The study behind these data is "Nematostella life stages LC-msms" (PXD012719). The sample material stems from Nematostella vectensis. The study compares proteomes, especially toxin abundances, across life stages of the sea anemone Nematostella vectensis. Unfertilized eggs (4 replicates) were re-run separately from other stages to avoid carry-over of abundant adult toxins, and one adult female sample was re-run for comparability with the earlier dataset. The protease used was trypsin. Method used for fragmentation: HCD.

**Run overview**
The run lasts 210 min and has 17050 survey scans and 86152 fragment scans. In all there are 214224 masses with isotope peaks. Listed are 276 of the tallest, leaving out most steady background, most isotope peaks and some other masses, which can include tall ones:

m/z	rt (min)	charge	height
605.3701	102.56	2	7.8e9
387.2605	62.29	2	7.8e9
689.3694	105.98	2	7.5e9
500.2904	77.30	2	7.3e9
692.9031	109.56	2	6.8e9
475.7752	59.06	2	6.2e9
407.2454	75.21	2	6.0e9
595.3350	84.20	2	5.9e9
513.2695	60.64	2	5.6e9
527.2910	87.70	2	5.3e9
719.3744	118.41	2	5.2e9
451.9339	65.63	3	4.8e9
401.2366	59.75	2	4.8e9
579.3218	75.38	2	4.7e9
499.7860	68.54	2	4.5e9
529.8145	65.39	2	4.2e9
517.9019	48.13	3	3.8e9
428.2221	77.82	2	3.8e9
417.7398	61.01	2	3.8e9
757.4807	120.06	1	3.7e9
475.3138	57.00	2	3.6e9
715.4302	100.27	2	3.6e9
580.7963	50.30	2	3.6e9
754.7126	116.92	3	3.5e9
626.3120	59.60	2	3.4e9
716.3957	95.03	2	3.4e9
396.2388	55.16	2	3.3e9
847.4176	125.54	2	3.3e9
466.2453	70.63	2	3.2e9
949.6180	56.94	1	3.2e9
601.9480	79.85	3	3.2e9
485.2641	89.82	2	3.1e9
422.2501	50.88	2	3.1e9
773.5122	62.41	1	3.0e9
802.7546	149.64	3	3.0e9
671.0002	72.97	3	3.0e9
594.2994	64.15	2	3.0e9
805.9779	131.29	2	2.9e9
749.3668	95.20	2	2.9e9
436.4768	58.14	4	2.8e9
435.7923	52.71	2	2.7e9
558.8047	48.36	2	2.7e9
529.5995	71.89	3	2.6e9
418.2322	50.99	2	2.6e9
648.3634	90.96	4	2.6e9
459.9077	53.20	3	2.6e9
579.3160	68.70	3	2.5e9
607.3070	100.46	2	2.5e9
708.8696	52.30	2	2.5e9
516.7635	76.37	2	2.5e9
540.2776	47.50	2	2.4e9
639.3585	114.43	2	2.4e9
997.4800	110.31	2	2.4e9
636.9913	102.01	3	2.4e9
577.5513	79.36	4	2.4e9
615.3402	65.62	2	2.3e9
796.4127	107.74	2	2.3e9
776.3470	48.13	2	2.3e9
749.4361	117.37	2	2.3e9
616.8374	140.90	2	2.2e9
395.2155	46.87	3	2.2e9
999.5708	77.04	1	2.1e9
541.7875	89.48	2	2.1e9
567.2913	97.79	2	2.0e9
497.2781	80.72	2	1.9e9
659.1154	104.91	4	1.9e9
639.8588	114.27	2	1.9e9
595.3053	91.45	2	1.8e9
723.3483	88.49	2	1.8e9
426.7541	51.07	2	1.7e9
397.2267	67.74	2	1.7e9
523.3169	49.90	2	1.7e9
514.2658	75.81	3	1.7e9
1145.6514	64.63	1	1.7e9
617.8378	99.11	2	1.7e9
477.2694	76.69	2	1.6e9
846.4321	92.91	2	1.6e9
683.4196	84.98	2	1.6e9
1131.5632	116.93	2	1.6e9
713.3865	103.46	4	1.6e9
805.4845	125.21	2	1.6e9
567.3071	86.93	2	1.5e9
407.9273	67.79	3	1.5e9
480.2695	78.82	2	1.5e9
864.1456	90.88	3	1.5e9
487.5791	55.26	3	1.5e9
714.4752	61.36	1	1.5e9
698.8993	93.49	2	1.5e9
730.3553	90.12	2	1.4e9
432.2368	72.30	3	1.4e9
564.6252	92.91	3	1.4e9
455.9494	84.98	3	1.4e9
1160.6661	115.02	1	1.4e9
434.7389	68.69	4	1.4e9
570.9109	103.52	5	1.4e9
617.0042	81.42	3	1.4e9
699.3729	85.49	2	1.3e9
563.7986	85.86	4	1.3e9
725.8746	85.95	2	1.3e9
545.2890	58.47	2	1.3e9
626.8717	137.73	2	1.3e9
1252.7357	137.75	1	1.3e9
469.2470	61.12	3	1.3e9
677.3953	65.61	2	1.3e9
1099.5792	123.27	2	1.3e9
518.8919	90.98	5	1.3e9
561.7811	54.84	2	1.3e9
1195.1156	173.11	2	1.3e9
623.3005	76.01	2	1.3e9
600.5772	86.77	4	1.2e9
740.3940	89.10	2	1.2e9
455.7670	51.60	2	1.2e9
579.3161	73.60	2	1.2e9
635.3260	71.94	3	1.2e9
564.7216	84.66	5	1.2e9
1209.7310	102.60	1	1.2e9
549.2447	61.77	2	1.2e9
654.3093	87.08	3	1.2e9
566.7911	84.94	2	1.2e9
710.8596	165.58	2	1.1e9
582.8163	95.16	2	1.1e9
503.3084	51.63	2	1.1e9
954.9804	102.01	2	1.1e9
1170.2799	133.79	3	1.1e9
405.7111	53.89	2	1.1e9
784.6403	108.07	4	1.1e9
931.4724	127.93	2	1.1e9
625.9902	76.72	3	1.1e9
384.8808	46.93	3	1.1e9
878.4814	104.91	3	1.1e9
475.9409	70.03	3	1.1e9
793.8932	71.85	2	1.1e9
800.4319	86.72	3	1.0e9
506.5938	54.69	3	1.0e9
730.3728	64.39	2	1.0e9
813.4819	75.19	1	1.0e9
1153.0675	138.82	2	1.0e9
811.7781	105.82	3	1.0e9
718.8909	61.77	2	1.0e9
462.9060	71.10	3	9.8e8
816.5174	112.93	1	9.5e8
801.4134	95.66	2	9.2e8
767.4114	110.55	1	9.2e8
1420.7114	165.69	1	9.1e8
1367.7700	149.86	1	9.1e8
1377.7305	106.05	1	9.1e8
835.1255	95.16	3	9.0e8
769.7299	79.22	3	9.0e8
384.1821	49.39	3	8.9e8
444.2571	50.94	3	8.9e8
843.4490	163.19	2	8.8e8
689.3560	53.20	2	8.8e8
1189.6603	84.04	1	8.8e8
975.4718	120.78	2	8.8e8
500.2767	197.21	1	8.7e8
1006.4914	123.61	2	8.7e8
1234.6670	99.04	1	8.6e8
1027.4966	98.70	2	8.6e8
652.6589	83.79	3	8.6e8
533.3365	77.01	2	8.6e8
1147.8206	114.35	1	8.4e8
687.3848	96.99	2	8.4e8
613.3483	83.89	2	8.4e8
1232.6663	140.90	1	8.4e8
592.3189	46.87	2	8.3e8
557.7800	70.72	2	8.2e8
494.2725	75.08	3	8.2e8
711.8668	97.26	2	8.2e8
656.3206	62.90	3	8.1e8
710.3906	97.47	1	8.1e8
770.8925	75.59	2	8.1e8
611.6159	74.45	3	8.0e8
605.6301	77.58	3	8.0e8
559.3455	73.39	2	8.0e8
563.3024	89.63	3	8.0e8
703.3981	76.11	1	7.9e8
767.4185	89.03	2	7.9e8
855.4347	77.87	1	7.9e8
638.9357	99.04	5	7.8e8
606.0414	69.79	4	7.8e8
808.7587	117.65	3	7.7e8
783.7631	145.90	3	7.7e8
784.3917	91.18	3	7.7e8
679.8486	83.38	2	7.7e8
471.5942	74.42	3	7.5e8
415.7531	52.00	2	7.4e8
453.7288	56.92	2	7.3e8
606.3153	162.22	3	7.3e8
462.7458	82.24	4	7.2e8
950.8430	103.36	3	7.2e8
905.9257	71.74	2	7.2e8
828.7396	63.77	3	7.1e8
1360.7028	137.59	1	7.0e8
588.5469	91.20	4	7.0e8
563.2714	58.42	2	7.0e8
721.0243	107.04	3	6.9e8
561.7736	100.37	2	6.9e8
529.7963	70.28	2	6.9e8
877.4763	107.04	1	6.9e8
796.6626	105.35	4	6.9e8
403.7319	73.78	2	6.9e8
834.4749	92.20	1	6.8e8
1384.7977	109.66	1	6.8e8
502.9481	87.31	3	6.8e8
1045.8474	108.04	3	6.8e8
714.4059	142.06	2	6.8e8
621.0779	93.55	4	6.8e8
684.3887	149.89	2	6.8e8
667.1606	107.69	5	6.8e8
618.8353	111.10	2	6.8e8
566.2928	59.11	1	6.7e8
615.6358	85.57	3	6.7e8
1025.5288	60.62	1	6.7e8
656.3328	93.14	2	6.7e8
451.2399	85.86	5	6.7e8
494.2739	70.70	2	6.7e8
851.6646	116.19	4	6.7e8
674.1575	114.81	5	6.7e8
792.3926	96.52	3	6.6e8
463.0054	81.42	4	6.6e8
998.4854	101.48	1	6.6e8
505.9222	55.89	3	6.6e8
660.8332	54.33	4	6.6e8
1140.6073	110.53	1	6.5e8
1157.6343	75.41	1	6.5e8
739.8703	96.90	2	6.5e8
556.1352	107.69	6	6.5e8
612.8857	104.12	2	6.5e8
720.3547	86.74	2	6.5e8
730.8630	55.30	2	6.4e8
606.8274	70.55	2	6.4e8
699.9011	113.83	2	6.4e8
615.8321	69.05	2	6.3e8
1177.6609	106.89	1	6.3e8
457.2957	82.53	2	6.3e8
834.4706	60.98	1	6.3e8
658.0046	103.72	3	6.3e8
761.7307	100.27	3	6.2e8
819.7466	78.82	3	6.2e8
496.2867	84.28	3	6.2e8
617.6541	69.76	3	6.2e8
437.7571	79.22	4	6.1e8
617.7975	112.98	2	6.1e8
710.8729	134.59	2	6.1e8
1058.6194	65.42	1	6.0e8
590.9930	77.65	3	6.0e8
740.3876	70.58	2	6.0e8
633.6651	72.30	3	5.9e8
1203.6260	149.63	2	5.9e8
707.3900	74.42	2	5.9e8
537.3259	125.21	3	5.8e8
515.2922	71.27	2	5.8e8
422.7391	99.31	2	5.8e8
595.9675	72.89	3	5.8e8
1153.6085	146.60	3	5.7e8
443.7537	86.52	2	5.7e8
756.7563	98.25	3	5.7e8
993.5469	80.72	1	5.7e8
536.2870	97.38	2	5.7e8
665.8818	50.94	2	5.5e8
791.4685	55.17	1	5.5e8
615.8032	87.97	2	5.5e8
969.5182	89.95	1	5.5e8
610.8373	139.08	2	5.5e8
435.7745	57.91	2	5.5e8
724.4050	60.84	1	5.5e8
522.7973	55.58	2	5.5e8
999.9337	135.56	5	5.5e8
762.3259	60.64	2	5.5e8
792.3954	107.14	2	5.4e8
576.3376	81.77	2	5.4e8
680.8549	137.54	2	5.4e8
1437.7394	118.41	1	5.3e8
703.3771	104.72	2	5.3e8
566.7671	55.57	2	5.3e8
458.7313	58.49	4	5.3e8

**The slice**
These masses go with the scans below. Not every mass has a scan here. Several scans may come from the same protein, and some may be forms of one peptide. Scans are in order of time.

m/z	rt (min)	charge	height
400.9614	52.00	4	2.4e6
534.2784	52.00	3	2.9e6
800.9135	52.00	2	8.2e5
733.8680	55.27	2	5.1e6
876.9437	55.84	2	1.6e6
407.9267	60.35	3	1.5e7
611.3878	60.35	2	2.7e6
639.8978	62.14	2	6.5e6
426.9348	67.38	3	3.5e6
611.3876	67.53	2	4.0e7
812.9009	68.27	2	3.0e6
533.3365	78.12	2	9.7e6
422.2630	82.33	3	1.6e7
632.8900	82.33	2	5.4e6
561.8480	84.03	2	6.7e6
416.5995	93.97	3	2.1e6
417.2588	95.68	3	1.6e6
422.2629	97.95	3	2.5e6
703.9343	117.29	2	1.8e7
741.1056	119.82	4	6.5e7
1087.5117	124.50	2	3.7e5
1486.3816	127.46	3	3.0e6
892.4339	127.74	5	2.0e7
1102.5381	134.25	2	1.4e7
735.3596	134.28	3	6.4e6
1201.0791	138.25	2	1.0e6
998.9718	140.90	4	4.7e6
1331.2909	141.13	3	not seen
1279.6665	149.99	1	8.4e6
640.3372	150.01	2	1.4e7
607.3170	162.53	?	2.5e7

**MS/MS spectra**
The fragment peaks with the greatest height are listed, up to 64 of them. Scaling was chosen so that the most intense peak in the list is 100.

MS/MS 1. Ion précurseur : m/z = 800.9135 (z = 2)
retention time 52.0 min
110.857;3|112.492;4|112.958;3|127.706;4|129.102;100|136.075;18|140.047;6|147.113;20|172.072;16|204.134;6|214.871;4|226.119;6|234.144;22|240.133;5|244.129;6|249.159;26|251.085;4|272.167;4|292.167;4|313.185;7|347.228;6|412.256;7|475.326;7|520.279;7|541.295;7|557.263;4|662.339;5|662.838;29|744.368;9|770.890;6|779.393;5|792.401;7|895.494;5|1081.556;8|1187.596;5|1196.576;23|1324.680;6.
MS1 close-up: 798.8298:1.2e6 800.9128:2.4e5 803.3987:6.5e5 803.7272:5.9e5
Peak identities:
mz,ion
129.102,y1-H2O
136.075,imm. Y
147.113,y1
234.144,y2
244.129,int. KD
249.159,a2
292.167,int. YK
347.228,y3
475.326,y4
520.279,b4
662.838,y12++
744.368,y13++
792.401,prec-NH3++
895.494,y8
1081.556,y10
1196.576,y11
1324.680,y12
Proposed peptides:
1. LYKDGEFSADKLSK, 0.99
Protein: Eukaryotic translation initiation factor 3 subunit H (v1g168210, A7SA47)

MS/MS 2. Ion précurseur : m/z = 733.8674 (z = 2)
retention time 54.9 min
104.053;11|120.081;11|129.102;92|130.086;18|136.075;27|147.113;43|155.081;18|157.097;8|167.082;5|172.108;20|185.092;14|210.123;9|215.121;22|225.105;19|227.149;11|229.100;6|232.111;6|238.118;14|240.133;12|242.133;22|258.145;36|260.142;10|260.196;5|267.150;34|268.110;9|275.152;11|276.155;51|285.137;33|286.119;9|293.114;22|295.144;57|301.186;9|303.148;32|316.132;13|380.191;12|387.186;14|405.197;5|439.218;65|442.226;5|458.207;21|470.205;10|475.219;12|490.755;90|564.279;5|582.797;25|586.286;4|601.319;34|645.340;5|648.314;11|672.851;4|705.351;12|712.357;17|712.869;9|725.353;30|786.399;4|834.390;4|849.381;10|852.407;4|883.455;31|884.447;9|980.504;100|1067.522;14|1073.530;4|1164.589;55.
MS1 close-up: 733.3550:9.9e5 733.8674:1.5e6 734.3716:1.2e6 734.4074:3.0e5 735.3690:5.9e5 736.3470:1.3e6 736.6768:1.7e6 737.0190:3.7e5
Peak identities:
mz,ion
104.053,imm. M
129.102,y1-H2O
130.086,y1-NH3
147.113,y1
155.081,int. PG
157.097,int. PS-CO
167.082,int. PS-H2O
172.108,b1
185.092,int. PS
229.100,int. MP
258.145,y2-H2O
275.152,a2
276.155,y2
285.137,b2-H2O
286.119,b2-NH3
303.148,b2
316.132,int. MPS
380.191,int. PPGQ
387.186,y3-H2O
405.197,y3
442.226,y8++
470.205,b4-NH3
490.755,y9++
564.279,int. PSPPGQ
582.797,y11++
601.319,y5
648.314,y12++
712.357,y6-NH3
725.353,prec-NH3++
786.399,y7
883.455,y8
980.504,y9
1164.589,y11
Proposed peptides:
1. [+43.0058]-KMPSPPGQPVEEK, 0.90
Protein: a variant or close relative of Uncharacterized protein (NEMVEDRAFT_v1g243058, A7S5T2)

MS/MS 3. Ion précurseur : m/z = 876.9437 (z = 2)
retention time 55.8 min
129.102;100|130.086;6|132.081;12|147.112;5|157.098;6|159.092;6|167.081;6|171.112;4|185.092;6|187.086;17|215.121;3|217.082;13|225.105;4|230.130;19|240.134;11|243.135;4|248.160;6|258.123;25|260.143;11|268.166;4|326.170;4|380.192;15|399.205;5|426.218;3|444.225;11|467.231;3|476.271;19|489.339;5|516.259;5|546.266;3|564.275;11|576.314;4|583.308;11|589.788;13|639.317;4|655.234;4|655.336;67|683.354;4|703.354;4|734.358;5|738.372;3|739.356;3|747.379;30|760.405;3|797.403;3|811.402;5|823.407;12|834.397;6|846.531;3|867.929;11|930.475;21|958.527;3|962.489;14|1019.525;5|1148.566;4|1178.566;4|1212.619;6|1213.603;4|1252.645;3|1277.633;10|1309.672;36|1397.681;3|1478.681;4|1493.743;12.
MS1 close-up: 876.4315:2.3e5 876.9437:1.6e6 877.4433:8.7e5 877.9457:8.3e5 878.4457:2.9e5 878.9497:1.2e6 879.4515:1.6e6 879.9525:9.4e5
Peak identities:
mz,ion
157.098,int. PS-CO
167.081,int. PS-H2O
185.092,int. PS
217.082,int. SE
243.135,y2-H2O
260.143,b2
326.170,int. PVE
380.192,int. PPGQ
426.218,b4-H2O
444.225,b4
476.271,y4
564.275,int. PSPPGQ
576.314,int. PPGQPV
583.308,int. PVEEK
639.317,b12++
655.336,y12++
703.354,b13++
734.358,y6
738.372,b14-NH3++
747.379,y14++
811.402,b15++
823.407,b8
867.929,prec-H2O++
930.475,y8
1019.525,b10
1148.566,b11
1212.619,y11
1277.633,b12
1309.672,y12
1493.743,y14
Proposed peptides:
1. KMPSPPGQPVEEKSEL, 0.99
Protein: a variant or close relative of Uncharacterized protein (NEMVEDRAFT_v1g243058, A7S5T2)

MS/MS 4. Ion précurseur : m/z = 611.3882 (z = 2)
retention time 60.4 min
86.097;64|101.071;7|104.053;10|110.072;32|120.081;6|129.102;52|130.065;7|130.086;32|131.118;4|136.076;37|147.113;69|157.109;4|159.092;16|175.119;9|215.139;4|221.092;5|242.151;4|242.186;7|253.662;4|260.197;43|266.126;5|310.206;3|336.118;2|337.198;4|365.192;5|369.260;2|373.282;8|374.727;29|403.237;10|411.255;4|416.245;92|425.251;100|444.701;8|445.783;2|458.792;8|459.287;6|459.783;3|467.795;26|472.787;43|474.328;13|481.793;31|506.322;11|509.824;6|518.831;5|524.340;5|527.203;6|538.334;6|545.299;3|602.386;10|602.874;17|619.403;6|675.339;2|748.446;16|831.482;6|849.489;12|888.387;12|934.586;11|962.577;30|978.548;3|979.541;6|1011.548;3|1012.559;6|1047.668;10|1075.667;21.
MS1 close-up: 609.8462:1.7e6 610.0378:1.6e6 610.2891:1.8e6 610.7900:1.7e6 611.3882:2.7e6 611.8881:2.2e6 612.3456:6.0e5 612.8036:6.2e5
Peak identities:
mz,ion
86.097,imm. L/I
110.072,imm. H
129.102,y1-H2O
130.086,y1-NH3
147.113,y1
215.139,int. TL
242.186,y2-H2O
260.197,y2
310.206,b5++
369.260,b3
373.282,y3
374.727,b6++
416.245,b7-H2O++
425.251,b7++
472.787,b8-H2O++
474.328,y4
481.793,b8++
506.322,b4
538.334,b9++
602.386,prec-H2O++
602.874,prec-NH3++
619.403,b5
748.446,b6
831.482,b7-H2O
849.489,b7
934.586,a8
962.577,b8
1047.668,a9
1075.667,b9
Proposed peptides:
1. RVIHLETLLK, 0.99
Protein: Uncharacterized protein (NEMVEDRAFT_v1g243058, A7S5T2)

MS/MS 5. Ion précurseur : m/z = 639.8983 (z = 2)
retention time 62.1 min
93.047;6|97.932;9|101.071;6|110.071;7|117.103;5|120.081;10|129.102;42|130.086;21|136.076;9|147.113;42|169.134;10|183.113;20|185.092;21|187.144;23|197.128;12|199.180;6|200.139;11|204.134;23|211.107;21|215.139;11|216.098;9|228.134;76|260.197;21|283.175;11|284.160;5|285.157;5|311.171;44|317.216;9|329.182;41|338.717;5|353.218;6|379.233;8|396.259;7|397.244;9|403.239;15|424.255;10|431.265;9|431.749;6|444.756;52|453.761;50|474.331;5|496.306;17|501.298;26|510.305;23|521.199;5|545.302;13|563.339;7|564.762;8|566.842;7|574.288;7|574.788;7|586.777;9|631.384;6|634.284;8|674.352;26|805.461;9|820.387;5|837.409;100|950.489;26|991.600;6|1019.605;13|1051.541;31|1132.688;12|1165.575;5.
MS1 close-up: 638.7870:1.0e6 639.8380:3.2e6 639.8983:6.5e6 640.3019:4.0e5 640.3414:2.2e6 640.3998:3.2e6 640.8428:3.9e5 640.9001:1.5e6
Compared with scan 4, this peptide measures about 57.02 Da heavier. The peaks in common include scan 4's y1, y2 and y4. Moved by the same mass, divided by the ion's charge: scan 4's b4 to 563.339 (b5 here), b5++ to 338.717 (b6++ here), b6 to 805.461 (b7 here), b6++ to 403.239 (b7++ here), b7++ to 453.761 (b8++ here).
Peak identities:
mz,ion
110.071,imm. H
129.102,y1-H2O
130.086,y1-NH3
147.113,y1
260.197,y2
338.717,b6++
403.239,b7++
444.756,b8-H2O++
453.761,b8++
474.331,y4
501.298,b9-H2O++
510.305,b9++
563.339,b5
566.842,b10++
631.384,prec-NH3++
805.461,b7
991.600,a9
1019.605,b9
1132.688,b10
Proposed peptides:
1. GRVIHLETLLK, 0.98
Protein: Uncharacterized protein (NEMVEDRAFT_v1g243058, A7S5T2)

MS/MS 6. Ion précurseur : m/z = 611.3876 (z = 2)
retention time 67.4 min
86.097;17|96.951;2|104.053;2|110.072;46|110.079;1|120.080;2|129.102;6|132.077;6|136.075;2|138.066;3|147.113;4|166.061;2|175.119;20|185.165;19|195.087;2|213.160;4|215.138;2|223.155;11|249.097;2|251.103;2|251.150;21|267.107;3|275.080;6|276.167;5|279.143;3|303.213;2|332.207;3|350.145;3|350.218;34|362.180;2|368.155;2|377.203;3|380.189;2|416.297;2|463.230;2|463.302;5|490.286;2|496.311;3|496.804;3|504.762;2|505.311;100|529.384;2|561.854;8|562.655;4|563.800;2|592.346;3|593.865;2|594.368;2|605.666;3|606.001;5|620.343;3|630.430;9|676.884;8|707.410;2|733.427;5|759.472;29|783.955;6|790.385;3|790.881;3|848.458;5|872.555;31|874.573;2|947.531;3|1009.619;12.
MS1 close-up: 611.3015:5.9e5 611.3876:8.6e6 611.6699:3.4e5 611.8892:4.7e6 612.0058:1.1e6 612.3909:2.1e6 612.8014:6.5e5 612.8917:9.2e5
Peak identities:
mz,ion
86.097,imm. L/I
110.072,imm. H
175.119,y1
185.165,a2
213.160,b2
215.138,int. TL
223.155,int. IH-CO
251.150,int. IH
303.213,y2
332.207,b3-H2O
350.218,b3
416.297,y3
463.302,b4
496.311,y8-H2O++
505.311,y8++
529.384,y4
561.854,y9++
592.346,b5
630.430,y5
759.472,y6
872.555,y7
1009.619,y8
Proposed peptides:
1. VIHLETLLKR, 0.99
Protein: Uncharacterized protein (NEMVEDRAFT_v1g243058, A7S5T2)

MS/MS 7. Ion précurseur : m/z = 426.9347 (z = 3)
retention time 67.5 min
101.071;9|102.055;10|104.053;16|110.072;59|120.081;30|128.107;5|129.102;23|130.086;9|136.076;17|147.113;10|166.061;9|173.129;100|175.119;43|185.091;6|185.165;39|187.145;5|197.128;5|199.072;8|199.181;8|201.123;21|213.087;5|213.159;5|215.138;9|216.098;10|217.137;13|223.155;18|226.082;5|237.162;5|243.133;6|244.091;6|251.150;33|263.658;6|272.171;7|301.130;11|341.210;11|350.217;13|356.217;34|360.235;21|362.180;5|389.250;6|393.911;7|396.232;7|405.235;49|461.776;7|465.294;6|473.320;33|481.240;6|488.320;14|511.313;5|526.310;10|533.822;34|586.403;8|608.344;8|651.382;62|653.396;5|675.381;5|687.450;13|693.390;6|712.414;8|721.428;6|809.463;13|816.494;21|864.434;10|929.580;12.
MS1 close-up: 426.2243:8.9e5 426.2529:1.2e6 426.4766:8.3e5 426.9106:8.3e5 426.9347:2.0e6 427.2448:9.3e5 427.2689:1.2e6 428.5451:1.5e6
Against scan 6, this peptide measures about 57.02 Da heavier. The peaks in common include scan 6's b2, b3 and y1. Shifted by that mass: that scan's y2 to 360.235, y3 to 473.320, y4 to 586.403, y5 to 687.450, y6 to 816.494.
Peak identities:
mz,ion
102.055,imm. E
110.072,imm. H
175.119,y1
185.165,a2
213.159,b2
237.162,y3++
350.217,b3
356.217,y8+++
360.235,y2
393.911,y9+++
465.294,y7++
473.320,y3
481.240,int. HLET
533.822,y8++
586.403,y4
675.381,b6-H2O
687.450,y5
693.390,b6
816.494,y6
929.580,y7
Proposed peptides:
1. VIHLETLLK[+57.0215]R, 0.90
Protein: Uncharacterized protein (NEMVEDRAFT_v1g243058, A7S5T2)

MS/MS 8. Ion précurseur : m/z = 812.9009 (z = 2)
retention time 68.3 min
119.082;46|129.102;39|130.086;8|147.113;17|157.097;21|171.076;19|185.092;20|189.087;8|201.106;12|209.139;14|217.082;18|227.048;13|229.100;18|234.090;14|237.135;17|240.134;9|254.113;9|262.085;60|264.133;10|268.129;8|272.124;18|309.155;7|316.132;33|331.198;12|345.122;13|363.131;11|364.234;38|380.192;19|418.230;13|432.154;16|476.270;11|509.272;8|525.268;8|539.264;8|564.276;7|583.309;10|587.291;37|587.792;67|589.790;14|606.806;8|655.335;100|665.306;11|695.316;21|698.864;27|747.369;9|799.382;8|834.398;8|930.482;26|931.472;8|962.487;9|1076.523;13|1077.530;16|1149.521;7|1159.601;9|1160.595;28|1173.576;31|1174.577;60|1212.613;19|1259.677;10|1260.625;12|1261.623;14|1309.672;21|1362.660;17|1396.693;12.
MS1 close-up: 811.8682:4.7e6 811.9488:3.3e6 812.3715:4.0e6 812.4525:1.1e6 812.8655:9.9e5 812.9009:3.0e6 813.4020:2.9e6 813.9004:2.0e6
Relative to scan 3, the neutral mass is about 128.09 Da lighter. The peaks in common include scan 3's y4, y8, y11, y12, y12++ and y14++. Shifted by that mass: that scan's b4 to 316.132 (b3 here), b8 to 695.316 (b7 here).
Peak identities:
mz,ion
201.106,a2
229.100,b2
316.132,b3
380.192,int. PPGQ
476.270,y4
564.276,int. PSPPGQ
583.309,int. PVEEK
606.806,y11++
655.335,y12++
695.316,b7
747.369,y14++
930.482,y8
1149.521,b11
1212.613,y11
1309.672,y12
1396.693,y13
Proposed peptides:
1. MPSPPGQPVEEKSEL, 0.90
Protein: a variant or close relative of Uncharacterized protein (NEMVEDRAFT_v1g243058, A7S5T2)

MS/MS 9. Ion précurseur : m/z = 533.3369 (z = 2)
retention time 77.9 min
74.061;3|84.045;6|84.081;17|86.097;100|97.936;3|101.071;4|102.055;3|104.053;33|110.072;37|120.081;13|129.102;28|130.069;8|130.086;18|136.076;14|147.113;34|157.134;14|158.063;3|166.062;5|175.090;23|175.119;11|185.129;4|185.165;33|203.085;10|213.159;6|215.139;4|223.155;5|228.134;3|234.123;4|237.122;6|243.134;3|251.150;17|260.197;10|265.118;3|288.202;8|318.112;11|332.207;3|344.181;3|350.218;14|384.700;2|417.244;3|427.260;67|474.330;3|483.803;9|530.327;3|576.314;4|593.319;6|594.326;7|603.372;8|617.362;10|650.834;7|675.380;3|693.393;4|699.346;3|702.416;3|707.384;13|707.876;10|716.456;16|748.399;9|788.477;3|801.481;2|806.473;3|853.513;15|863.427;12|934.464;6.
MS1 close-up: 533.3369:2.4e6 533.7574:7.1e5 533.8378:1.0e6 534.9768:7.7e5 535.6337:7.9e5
Against scan 6, the neutral mass is about 156.10 Da lighter. Recurring here: scan 6's b2 and b3. Moved by the same mass: that scan's y2 to 147.113 (y1 here), y3 to 260.197 (y2 here), y5 to 474.330 (y4 here), y6 to 603.372 (y5 here), y7 to 716.456 (y6 here).
Peak identities:
mz,ion
74.061,imm. T
84.045,imm. E-H2O
84.081,imm. K-NH3
86.097,imm. L/I
102.055,imm. E
110.072,imm. H
129.102,y1-H2O
130.086,y1-NH3
147.113,y1
185.165,a2
213.159,b2
215.139,int. TL
223.155,int. IH-CO
243.134,int. LE
251.150,int. IH
260.197,y2
332.207,b3-H2O
344.181,int. LET
350.218,b3
427.260,y7++
474.330,y4
483.803,y8++
603.372,y5
675.380,b6-H2O
693.393,b6
716.456,y6
806.473,b7
853.513,y7
Proposed peptides:
1. VIHLETLLK, 0.99
Protein: Uncharacterized protein (NEMVEDRAFT_v1g243058, A7S5T2)

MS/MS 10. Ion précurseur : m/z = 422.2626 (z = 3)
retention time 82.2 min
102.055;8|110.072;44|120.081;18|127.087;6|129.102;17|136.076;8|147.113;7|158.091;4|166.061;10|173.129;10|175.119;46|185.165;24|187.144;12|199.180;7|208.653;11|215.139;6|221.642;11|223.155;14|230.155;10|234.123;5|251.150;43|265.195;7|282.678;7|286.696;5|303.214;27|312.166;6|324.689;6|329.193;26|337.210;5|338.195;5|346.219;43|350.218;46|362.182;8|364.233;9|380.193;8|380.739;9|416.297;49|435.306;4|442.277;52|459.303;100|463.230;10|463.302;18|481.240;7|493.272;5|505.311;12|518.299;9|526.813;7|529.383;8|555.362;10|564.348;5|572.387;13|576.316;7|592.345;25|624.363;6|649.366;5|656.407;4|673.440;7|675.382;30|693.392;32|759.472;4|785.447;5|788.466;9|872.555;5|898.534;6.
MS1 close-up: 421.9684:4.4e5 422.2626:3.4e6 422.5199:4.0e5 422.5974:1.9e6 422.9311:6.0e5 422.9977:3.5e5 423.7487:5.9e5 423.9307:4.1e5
Relative to scan 7, this peptide measures about 14.02 Da lighter. Shared peaks include scan 7's b3, b6 and y1. Moved by the same mass, divided by the ion's charge: that scan's y2 to 346.219, y3 to 459.303, y3++ to 230.155, y4 to 572.387, y5 to 673.440.
Peak identities:
mz,ion
102.055,imm. E
110.072,imm. H
158.091,y1-NH3
175.119,y1
185.165,a2
187.144,int. TL-CO
215.139,int. TL
221.642,y3-NH3++
223.155,int. IH-CO
230.155,y3++
251.150,int. IH
286.696,y4++
329.193,y2-NH3
338.195,b6-H2O++
346.219,y2
350.218,b3
362.182,int. HLE-H2O
364.233,int. IHL
380.193,int. HLE
435.306,a4
442.277,y3-NH3
459.303,y3
463.302,b4
481.240,int. HLET
518.299,y8-NH3++
526.813,y8++
555.362,y4-NH3
564.348,a5
572.387,y4
592.345,b5
656.407,y5-NH3
673.440,y5
675.382,b6-H2O
693.392,b6
785.447,y6-NH3
788.466,b7-H2O
898.534,y7-NH3
Proposed peptides:
1. VIHLETLLK[+43.0058]R, 0.90
Protein: Uncharacterized protein (NEMVEDRAFT_v1g243058, A7S5T2)

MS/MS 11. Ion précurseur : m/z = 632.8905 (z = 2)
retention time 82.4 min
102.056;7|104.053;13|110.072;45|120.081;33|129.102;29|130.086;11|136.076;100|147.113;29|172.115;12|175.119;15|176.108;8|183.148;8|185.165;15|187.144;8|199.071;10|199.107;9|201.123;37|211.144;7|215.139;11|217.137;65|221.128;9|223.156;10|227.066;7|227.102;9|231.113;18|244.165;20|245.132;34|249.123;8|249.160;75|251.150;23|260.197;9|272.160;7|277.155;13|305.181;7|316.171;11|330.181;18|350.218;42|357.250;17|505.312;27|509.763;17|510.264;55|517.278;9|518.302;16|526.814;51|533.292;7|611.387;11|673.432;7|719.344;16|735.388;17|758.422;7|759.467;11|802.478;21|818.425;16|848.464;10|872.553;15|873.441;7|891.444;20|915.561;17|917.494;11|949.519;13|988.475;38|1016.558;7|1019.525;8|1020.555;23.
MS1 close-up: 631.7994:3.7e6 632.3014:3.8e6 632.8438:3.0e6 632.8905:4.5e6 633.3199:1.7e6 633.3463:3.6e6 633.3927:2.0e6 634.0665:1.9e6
The same neutral mass as scan 10, in a different charge state and at about the same time. Shared peaks include scan 10's b3, y1, y5 and y8++.
Peak identities:
mz,ion
102.056,imm. E
110.072,imm. H
175.119,y1
185.165,a2
350.218,b3
518.302,y8-NH3++
526.814,y8++
673.432,y5
802.478,y6
915.561,y7
Proposed peptides:
1. VIHLETLLK[+43.0058]R, 0.90
Protein: Uncharacterized protein (NEMVEDRAFT_v1g243058, A7S5T2)

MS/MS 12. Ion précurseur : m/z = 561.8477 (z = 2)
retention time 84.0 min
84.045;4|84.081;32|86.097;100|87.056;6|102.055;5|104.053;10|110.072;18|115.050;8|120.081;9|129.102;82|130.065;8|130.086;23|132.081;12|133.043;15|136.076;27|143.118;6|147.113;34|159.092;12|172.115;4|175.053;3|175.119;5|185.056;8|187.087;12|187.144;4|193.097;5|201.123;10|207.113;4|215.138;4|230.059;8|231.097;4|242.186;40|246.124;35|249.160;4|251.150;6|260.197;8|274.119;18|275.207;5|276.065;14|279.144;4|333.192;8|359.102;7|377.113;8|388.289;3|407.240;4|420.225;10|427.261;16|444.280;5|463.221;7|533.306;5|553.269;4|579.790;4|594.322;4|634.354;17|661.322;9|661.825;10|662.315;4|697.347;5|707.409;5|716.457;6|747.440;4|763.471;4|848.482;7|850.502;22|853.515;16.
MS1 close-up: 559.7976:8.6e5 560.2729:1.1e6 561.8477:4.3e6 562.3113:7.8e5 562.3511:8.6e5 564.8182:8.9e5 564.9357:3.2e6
Peak identities:
mz,ion
84.045,imm. E-H2O
84.081,imm. K-NH3
86.097,imm. L/I
102.055,imm. E
110.072,imm. H
129.102,a1
130.086,y1-NH3
147.113,y1
187.144,int. TL-CO
215.138,int. TL
231.097,int. ET
242.186,a2
251.150,int. IH
260.197,y2
407.240,b3
427.261,y7++
716.457,y6
853.515,y7
Proposed peptides:
1. [+57.0215]-VIHLETLLK, 0.40
2. anything else, 0.60
Protein: Uncharacterized protein (NEMVEDRAFT_v1g243058, A7S5T2), if the peptide is right

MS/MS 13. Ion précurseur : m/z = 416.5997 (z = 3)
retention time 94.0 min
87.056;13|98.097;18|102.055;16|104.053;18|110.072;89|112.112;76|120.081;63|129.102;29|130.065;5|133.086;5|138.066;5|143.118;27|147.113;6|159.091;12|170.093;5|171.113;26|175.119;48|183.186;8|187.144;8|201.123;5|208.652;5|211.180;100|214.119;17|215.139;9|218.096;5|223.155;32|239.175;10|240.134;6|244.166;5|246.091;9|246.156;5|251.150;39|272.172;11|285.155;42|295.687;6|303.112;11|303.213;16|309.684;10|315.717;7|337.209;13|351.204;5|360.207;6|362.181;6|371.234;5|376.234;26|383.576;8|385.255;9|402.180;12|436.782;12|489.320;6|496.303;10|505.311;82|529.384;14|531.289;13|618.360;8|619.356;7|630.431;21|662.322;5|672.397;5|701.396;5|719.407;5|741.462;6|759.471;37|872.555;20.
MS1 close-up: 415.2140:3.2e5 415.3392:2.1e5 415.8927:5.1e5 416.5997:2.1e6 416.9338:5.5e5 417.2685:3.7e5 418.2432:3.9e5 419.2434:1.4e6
Compared with scan 6, this peptide measures about 26.02 Da heavier. The peaks in common include that scan's y1, y2, y4, y5, y6, y7 and y8++. Shifted by that mass: scan 6's b2 to 239.175, b3 to 376.234, b4 to 489.320, b5 to 618.360.
Peak identities:
mz,ion
98.097,a1
102.055,imm. E
110.072,imm. H
175.119,y1
187.144,int. TL-CO
208.652,y3++
211.180,a2
215.139,int. TL
223.155,int. IH-CO
239.175,b2
251.150,int. IH
303.213,y2
309.684,b5++
315.717,y5++
337.209,y8+++
351.204,b6-H2O++
360.207,b6++
371.234,y6-H2O++
376.234,b3
436.782,y7++
489.320,b4
496.303,y8-H2O++
505.311,y8++
529.384,y4
618.360,b5
630.431,y5
701.396,b6-H2O
719.407,b6
741.462,y6-H2O
759.471,y6
872.555,y7
Proposed peptides:
1. [+26.0157]-VIHLETLLKR, 0.75
2. anything else, 0.25
Protein: Uncharacterized protein (NEMVEDRAFT_v1g243058, A7S5T2), if the peptide is right

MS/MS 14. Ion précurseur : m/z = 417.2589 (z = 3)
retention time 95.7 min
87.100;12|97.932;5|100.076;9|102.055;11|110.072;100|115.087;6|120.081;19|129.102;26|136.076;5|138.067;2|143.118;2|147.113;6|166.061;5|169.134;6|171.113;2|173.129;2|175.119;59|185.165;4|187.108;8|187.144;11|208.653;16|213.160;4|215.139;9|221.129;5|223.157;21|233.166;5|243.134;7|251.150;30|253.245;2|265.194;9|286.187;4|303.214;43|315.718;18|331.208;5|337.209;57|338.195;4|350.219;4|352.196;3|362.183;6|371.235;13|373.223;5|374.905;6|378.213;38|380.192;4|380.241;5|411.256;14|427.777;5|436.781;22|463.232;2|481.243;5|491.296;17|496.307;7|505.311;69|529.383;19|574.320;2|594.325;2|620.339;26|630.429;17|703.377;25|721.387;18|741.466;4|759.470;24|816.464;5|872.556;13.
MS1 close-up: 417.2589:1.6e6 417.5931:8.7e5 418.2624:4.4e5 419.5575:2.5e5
Relative to scan 6, this peptide measures about 27.99 Da heavier. The peaks in common include scan 6's y1, y2, y4, y5, y6, y7 and y8++. Moved by the same mass: that scan's b3 to 378.213, b4 to 491.296, b5 to 620.339.
Peak identities:
mz,ion
100.076,a1
102.055,imm. E
110.072,imm. H
175.119,y1
187.144,int. TL-CO
208.653,y3++
213.160,a2
215.139,int. TL
223.157,int. IH-CO
243.134,int. LE
251.150,int. IH
265.194,y4++
286.187,y2-NH3
303.214,y2
315.718,y5++
337.209,y8+++
350.219,a3
352.196,b6-H2O++
362.183,int. HLE-H2O
371.235,y6-H2O++
374.905,y9+++
378.213,b3
380.192,int. HLE
380.241,y6++
411.256,prec-H2O+++
427.777,y7-H2O++
436.781,y7++
481.243,int. HLET
491.296,b4
496.307,y8-H2O++
505.311,y8++
529.383,y4
620.339,b5
630.429,y5
703.377,b6-H2O
721.387,b6
741.466,y6-H2O
759.470,y6
816.464,b7-H2O
872.556,y7
Proposed peptides:
1. [+27.9949]-VIHLETLLKR, 0.90
Protein: Uncharacterized protein (NEMVEDRAFT_v1g243058, A7S5T2)

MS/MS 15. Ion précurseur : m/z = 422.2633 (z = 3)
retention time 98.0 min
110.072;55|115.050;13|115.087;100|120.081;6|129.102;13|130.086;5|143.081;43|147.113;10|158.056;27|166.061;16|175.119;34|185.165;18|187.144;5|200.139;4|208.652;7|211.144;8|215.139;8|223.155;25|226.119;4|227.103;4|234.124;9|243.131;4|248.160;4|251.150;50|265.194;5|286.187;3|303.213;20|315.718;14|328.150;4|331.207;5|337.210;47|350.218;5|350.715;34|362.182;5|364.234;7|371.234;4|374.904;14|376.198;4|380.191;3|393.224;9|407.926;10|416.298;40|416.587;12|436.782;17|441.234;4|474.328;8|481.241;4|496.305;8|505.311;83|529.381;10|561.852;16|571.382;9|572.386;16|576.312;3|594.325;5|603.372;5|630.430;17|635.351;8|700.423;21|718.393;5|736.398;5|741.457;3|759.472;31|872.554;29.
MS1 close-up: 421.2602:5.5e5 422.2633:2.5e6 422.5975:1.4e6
Compared with scan 6, this peptide measures about 43.01 Da heavier. Recurring here: scan 6's y2, y3, y4, y5, y6, y7, y8++ and y9++. Moved by the same mass: scan 6's b3 to 393.224, b5 to 635.351.
Peak identities:
mz,ion
110.072,imm. H
115.087,a1
143.081,b1
175.119,y1
187.144,int. TL-CO
200.139,y3-NH3++
208.652,y3++
215.139,int. TL
223.155,int. IH-CO
251.150,int. IH
265.194,y4++
286.187,y2-NH3
303.213,y2
315.718,y5++
337.210,y8+++
362.182,int. HLE-H2O
364.234,int. IHL
371.234,y6-H2O++
374.904,y9+++
380.191,int. HLE
393.224,b3
416.298,y3
416.587,prec-NH3+++
436.782,y7++
481.241,int. HLET
496.305,y8-H2O++
505.311,y8++
529.381,y4
561.852,y9++
630.430,y5
635.351,b5
718.393,b6-H2O
736.398,b6
741.457,y6-H2O
759.472,y6
872.554,y7
Proposed peptides:
1. [+43.0058]-VIHLETLLKR, 0.90
Protein: Uncharacterized protein (NEMVEDRAFT_v1g243058, A7S5T2)

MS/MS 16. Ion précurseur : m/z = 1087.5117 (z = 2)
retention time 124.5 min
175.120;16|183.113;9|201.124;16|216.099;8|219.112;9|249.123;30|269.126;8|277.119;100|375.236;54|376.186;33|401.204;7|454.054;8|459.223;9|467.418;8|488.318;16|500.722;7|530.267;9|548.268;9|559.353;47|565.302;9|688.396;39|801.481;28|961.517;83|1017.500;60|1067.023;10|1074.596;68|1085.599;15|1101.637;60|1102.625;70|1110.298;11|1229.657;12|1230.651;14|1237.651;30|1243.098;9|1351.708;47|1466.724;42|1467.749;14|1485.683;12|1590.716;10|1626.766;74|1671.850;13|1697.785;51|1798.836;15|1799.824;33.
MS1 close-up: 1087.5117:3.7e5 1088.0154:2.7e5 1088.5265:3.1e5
Peak identities:
mz,ion
175.120,y1
183.113,int. VT-H2O
201.124,int. VT
249.123,a2
277.119,b2
375.236,y3
376.186,b3
401.204,int. EVTA
459.223,b4-H2O
488.318,y4
530.267,b5-H2O
548.268,b5
559.353,y5
688.396,y6
801.481,y7
961.517,y8
1074.596,y9
1237.651,y10
1351.708,y11
1466.724,y12
1626.766,y13
1697.785,y14
1798.836,y15
1799.824,b15
Proposed peptides:
1. FEVTAC[+57.0215]DNYLC[+57.0215]LEALSLR, 0.99
Protein: Uncharacterized protein (NEMVEDRAFT_v1g243058, A7S5T2)

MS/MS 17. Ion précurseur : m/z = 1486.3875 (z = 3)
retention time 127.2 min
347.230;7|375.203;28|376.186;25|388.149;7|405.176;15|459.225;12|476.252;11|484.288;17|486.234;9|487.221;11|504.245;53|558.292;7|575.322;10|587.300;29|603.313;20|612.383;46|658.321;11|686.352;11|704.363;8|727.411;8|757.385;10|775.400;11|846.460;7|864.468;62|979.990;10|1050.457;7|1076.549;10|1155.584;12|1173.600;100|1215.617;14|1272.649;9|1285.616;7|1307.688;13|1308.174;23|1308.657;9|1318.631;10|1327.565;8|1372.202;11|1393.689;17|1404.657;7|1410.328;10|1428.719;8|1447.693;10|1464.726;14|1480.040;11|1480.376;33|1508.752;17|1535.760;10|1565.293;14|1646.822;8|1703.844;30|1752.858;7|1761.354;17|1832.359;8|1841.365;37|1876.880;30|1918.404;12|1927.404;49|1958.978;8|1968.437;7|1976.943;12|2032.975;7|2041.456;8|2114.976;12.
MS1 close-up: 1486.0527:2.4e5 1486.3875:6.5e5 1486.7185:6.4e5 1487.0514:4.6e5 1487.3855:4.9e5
Peak identities:
mz,ion
347.230,y3
375.203,b3
376.186,int. FEV
405.176,int. QFE
476.252,a4
484.288,y4
486.234,b4-H2O
487.221,b4-NH3
504.245,b4
575.322,a5
587.300,y10++
603.313,b5
612.383,y5
686.352,b6-H2O
704.363,b6
727.411,y6
757.385,b7-H2O
775.400,b7
846.460,y7-H2O
864.468,y7
979.990,y17++
1050.457,b9
1076.549,y9
1155.584,y10-H2O
1173.600,y10
1215.617,y21++
1307.688,y23++
1327.565,b11
1372.202,y24++
1393.689,y12
1404.657,b23++
1428.719,y25++
1447.693,y13-NH3
1464.726,y13
1480.040,prec-H2O+++
1480.376,prec-NH3+++
1508.752,y26++
1535.760,y14
1565.293,y27++
1646.822,y28++
1703.844,y29++
1752.858,y30-NH3++
1761.354,y30++
1832.359,y31-H2O++
1841.365,y31++
1876.880,y32++
1918.404,y33-H2O++
1927.404,y33++
1958.978,y17
1968.437,y34-NH3++
1976.943,y34++
2032.975,y35-NH3++
2041.456,y35++
Proposed peptides:
1. VQFEVTAC[+57.0215]DNYLC[+57.0215]LEALSLRDYFLAAGYPPDHDKHTVK picked at isotope +1, 0.99
Protein: Uncharacterized protein (NEMVEDRAFT_v1g243058, A7S5T2)

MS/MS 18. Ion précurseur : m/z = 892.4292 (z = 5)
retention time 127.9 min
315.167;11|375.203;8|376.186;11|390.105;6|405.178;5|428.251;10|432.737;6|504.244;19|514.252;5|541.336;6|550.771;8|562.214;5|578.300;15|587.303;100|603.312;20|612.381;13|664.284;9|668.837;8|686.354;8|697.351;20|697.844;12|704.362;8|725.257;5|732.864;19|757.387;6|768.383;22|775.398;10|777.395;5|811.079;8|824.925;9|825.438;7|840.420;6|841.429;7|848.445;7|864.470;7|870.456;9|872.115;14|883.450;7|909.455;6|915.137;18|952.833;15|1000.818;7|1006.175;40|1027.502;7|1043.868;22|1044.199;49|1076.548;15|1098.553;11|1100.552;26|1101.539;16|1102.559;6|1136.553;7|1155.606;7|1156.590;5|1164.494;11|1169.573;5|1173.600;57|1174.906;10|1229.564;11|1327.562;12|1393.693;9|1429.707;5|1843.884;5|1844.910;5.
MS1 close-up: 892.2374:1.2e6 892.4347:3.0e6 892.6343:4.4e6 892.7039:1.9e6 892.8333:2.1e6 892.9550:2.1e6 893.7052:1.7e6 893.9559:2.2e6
Peak identities:
mz,ion
375.203,b3
376.186,int. FEV
390.105,int. C[+57.0215]DN
405.178,int. QFE
432.737,y7++
504.244,b4
578.300,y10-H2O++
587.303,y10++
603.312,b5
612.381,y5
668.837,y11++
686.354,b6-H2O
697.351,y12++
704.362,b6
732.864,y13++
757.387,b7-H2O
768.383,y14++
775.398,b7
824.925,y15++
848.445,y22+++
864.470,y7
872.115,y23+++
915.137,y24+++
952.833,y25+++
1006.175,y26+++
1043.868,y27+++
1044.199,y27+++ isotope
1076.548,y9
1164.494,b10
1173.600,y10
1327.562,b11
1393.693,y12
Proposed peptides:
1. VQFEVTAC[+57.0215]DNYLC[+57.0215]LEALSLRDYFLAAGYPPDHDKHTVK picked at isotope +2, 0.95
Protein: Uncharacterized protein (NEMVEDRAFT_v1g243058, A7S5T2)

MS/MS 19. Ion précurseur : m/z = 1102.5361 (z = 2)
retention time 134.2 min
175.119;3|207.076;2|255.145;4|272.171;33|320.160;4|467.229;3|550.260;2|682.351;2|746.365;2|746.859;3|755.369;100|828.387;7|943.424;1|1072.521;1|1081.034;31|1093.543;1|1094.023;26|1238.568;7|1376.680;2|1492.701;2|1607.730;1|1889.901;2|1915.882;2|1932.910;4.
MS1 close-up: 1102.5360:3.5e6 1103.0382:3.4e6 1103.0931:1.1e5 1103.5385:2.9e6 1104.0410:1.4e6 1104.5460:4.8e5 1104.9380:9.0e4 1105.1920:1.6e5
Peak identities:
mz,ion
175.119,y1
207.076,b1
255.145,y2-NH3
272.171,y2
320.160,b2
467.229,b3
550.260,y8++
682.351,int. PLAERD
746.365,y12-H2O++
746.859,y12-NH3++
755.369,y12++
828.387,y6
1094.023,prec-NH3++
1376.680,b11
1492.701,y12-NH3
1607.730,y13-NH3
1915.882,b15-NH3
1932.910,b15
Proposed peptides:
1. [+43.0058]-YLFIDPLAERDTYYEPR, 0.90
Protein: Uncharacterized protein (NEMVEDRAFT_v1g243058, A7S5T2)

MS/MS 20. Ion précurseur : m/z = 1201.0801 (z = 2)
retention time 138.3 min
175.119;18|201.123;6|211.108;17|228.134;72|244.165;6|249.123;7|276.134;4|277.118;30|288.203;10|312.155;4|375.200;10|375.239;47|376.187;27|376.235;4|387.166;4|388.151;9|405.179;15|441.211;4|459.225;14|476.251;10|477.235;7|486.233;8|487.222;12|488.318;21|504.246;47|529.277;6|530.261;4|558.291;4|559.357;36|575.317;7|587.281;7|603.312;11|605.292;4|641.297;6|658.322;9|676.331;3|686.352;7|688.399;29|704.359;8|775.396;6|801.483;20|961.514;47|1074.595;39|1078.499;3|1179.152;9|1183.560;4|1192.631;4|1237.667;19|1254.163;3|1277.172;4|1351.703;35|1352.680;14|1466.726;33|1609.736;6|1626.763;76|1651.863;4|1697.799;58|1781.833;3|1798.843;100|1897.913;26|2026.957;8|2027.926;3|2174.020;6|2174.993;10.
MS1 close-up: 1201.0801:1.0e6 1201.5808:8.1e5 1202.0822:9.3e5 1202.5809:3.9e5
Compared with scan 16, the neutral mass is about 227.14 Da heavier. Recurring here: that scan's y8, y9, y10, y11, y12, y13, y14 and y15. Shifted by that mass: that scan's b2 to 504.246 (b4 here), b3 to 603.312 (b5 here), b5 to 775.396 (b7 here).
Peak identities:
mz,ion
175.119,y1
201.123,int. VT
211.108,b2-NH3
228.134,b2
249.123,int. FE-CO
276.134,int. QF
277.118,int. FE
288.203,y2
375.200,b3
375.239,y3
376.187,int. FEV
387.166,int. QFE-H2O
405.179,int. QFE
476.251,a4
477.235,int. FEVT
486.233,b4-H2O
487.222,b4-NH3
488.318,y4
504.246,b4
559.357,y5
575.317,a5
603.312,b5
686.352,b6-H2O
688.399,y6
704.359,b6
775.396,b7
801.483,y7
961.514,y8
1074.595,y9
1078.499,y18-H2O++
1237.667,y10
1351.703,y11
1466.726,y12
1609.736,y13-NH3
1626.763,y13
1697.799,y14
1781.833,y15-NH3
1798.843,y15
1897.913,y16
2174.020,y18
Proposed peptides:
1. VQFEVTAC[+57.0215]DNYLC[+57.0215]LEALSLR, 0.99
Protein: Uncharacterized protein (NEMVEDRAFT_v1g243058, A7S5T2)

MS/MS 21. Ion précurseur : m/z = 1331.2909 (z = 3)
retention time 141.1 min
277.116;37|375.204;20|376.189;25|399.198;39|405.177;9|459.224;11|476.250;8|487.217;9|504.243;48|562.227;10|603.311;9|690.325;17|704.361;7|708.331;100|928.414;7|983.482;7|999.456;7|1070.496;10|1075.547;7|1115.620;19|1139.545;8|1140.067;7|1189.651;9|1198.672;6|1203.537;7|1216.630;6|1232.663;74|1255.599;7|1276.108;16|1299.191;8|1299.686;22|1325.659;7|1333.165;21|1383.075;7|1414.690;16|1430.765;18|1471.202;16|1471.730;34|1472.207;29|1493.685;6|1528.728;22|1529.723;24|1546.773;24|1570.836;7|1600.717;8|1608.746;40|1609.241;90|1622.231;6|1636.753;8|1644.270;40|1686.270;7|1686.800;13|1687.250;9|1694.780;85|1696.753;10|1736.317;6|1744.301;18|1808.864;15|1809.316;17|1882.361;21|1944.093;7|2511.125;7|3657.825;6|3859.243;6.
Peak identities:
mz,ion
277.116,int. FE
375.204,b3
376.189,int. FEV
399.198,y3
405.177,int. QFE
476.250,a4
487.217,b4-NH3
504.243,b4
562.227,int. PPDHD
603.311,b5
690.325,y6-H2O
704.361,b6
708.331,y6
928.414,y8
999.456,y9
1070.496,y10
1139.545,y20++
1276.108,y22++
1471.202,y25++
1493.685,y13
1528.728,y26++
1608.746,y14
1644.270,y28++
1686.270,y29-NH3++
1694.780,y29++
1696.753,b14-NH3
1744.301,y30++
1808.864,y31++
1882.361,y32++
Proposed peptides:
1. VQFEVTAC[+57.0215]DNYLC[+57.0215]LEALSLRDYFLAAGYPPDHDK picked at isotope +1, 0.90
Protein: Uncharacterized protein (NEMVEDRAFT_v1g243058, A7S5T2)

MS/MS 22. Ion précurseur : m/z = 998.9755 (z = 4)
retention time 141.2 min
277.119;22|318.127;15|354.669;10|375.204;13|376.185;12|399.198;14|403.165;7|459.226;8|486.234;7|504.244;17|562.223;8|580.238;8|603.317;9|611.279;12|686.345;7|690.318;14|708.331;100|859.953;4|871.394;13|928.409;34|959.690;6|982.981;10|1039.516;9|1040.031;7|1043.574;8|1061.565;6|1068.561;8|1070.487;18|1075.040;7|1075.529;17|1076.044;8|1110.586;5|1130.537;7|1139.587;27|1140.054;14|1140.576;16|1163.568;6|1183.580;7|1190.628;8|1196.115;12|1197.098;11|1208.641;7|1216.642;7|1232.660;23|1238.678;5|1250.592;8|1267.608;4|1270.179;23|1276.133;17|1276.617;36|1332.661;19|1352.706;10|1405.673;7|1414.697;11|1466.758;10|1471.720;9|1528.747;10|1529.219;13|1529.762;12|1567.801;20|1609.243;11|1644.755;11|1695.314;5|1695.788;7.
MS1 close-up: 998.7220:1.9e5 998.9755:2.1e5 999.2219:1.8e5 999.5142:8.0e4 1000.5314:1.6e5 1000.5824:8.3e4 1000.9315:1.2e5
Peak identities:
mz,ion
277.119,int. FE
354.669,y6++
375.204,b3
376.185,int. FEV
399.198,y3
403.165,int. C[+57.0215]LE
486.234,b4-H2O
504.244,b4
562.223,int. PPDHD
603.317,b5
611.279,y5
686.345,b6-H2O
690.318,y6-H2O
708.331,y6
871.394,y7
928.409,y8
982.981,y17++
1039.516,y18++
1070.487,y10
1075.040,y19++
1130.537,y29+++
1183.580,y11
1196.115,y21++
1267.608,y22-NH3++
1276.133,y22++
1332.661,y23++
1405.673,y24-NH3++
1471.720,y25++
1529.219,y26++
1609.243,y27++
1644.755,y28++
Proposed peptides:
1. VQFEVTAC[+57.0215]DN[+0.9840]YLC[+57.0215]LEALSLRDYFLAAGYPPDHDK picked at isotope +1, 0.65
2. VQFEVTAC[+57.0215]DNYLC[+57.0215]LEALSLRDYFLAAGYPPDHDK picked at isotope +2, 0.25
Deamidation and a 13C precursor both add about 1 Da.
Protein: Uncharacterized protein (NEMVEDRAFT_v1g243058, A7S5T2)

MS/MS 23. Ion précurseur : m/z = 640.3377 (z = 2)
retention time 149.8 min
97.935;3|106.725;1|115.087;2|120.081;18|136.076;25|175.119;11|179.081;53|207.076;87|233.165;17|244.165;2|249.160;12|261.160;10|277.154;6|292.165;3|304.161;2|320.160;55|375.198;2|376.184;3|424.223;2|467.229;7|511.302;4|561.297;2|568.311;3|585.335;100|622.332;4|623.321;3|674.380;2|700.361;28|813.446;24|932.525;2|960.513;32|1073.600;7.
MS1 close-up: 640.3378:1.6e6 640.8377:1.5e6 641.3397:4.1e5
Against scan 19, the neutral mass is about 924.40 Da lighter. Shared peaks include scan 19's b1, b2, b3 and y1.
Peak identities:
mz,ion
120.081,imm. F
136.076,imm. Y
175.119,y1
179.081,a1
207.076,b1
233.165,int. LF-CO
261.160,int. LF
292.165,a2
304.161,y2
320.160,b2
375.198,y3
376.184,int. FID
467.229,b3
568.311,y5-NH3
585.335,y5
700.361,y6
813.446,y7
960.513,y8
1073.600,y9
Proposed peptides:
1. [+43.0058]-YLFIDPLAER, 0.90
Protein: Uncharacterized protein (NEMVEDRAFT_v1g243058, A7S5T2)

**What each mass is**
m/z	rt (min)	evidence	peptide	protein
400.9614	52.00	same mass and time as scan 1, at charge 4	LYKDGEFSADKLSK	v1g168210
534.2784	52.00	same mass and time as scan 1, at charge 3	LYKDGEFSADKLSK	v1g168210
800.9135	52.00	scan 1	LYKDGEFSADKLSK	v1g168210
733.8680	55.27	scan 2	[+43.0058]-KMPSPPGQPVEEK	a variant or close relative of Uncharacterized protein (A7S5T2)
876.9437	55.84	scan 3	KMPSPPGQPVEEKSEL	a variant or close relative of Uncharacterized protein (A7S5T2)
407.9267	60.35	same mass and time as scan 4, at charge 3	RVIHLETLLK	Uncharacterized protein (A7S5T2)
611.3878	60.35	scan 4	RVIHLETLLK	Uncharacterized protein (A7S5T2)
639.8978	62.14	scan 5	GRVIHLETLLK	Uncharacterized protein (A7S5T2)
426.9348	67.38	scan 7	VIHLETLLK[+57.0215]R	Uncharacterized protein (A7S5T2)
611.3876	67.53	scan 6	VIHLETLLKR	Uncharacterized protein (A7S5T2)
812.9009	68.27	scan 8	MPSPPGQPVEEKSEL	a variant or close relative of Uncharacterized protein (A7S5T2)
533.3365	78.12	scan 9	VIHLETLLK	Uncharacterized protein (A7S5T2)
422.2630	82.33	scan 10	VIHLETLLK[+43.0058]R	Uncharacterized protein (A7S5T2)
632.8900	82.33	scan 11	VIHLETLLK[+43.0058]R	Uncharacterized protein (A7S5T2)
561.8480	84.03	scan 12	[+57.0215]-VIHLETLLK (only a guess)	Uncharacterized protein (A7S5T2), if the peptide is right
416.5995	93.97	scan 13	[+26.0157]-VIHLETLLKR (uncertain)	Uncharacterized protein (A7S5T2), if the peptide is right
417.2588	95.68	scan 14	[+27.9949]-VIHLETLLKR	Uncharacterized protein (A7S5T2)
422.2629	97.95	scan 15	[+43.0058]-VIHLETLLKR	Uncharacterized protein (A7S5T2)
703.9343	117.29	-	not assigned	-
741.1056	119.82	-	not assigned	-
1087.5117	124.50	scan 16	FEVTAC[+57.0215]DNYLC[+57.0215]LEALSLR	Uncharacterized protein (A7S5T2)
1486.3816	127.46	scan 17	VQFEVTAC[+57.0215]DNYLC[+57.0215]LEALSLRDYFLAAGYPPDHDKHTVK picked at isotope +1	Uncharacterized protein (A7S5T2)
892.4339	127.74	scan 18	VQFEVTAC[+57.0215]DNYLC[+57.0215]LEALSLRDYFLAAGYPPDHDKHTVK picked at isotope +2	Uncharacterized protein (A7S5T2)
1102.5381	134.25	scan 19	[+43.0058]-YLFIDPLAERDTYYEPR	Uncharacterized protein (A7S5T2)
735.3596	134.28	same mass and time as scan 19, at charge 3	[+43.0058]-YLFIDPLAERDTYYEPR	Uncharacterized protein (A7S5T2)
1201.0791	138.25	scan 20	VQFEVTAC[+57.0215]DNYLC[+57.0215]LEALSLR	Uncharacterized protein (A7S5T2)
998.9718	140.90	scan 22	VQFEVTAC[+57.0215]DN[+0.9840]YLC[+57.0215]LEALSLRDYFLAAGYPPDHDK picked at isotope +1 (uncertain)	Uncharacterized protein (A7S5T2)
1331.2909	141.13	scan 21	VQFEVTAC[+57.0215]DNYLC[+57.0215]LEALSLRDYFLAAGYPPDHDK picked at isotope +1	Uncharacterized protein (A7S5T2)
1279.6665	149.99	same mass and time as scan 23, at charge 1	[+43.0058]-YLFIDPLAER	Uncharacterized protein (A7S5T2)
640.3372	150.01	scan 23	[+43.0058]-YLFIDPLAER	Uncharacterized protein (A7S5T2)
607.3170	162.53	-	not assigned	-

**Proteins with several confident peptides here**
- Scans 2, 3, 4, 5, 6, 7, 8, 9, 10, 11, 14, 15, 16, 17, 18, 19, 20, 21, 22 and 23: 13 peptides of Uncharacterized protein (NEMVEDRAFT_v1g243058, A7S5T2) or of its close relatives. Scans 12 and 13 may belong here too.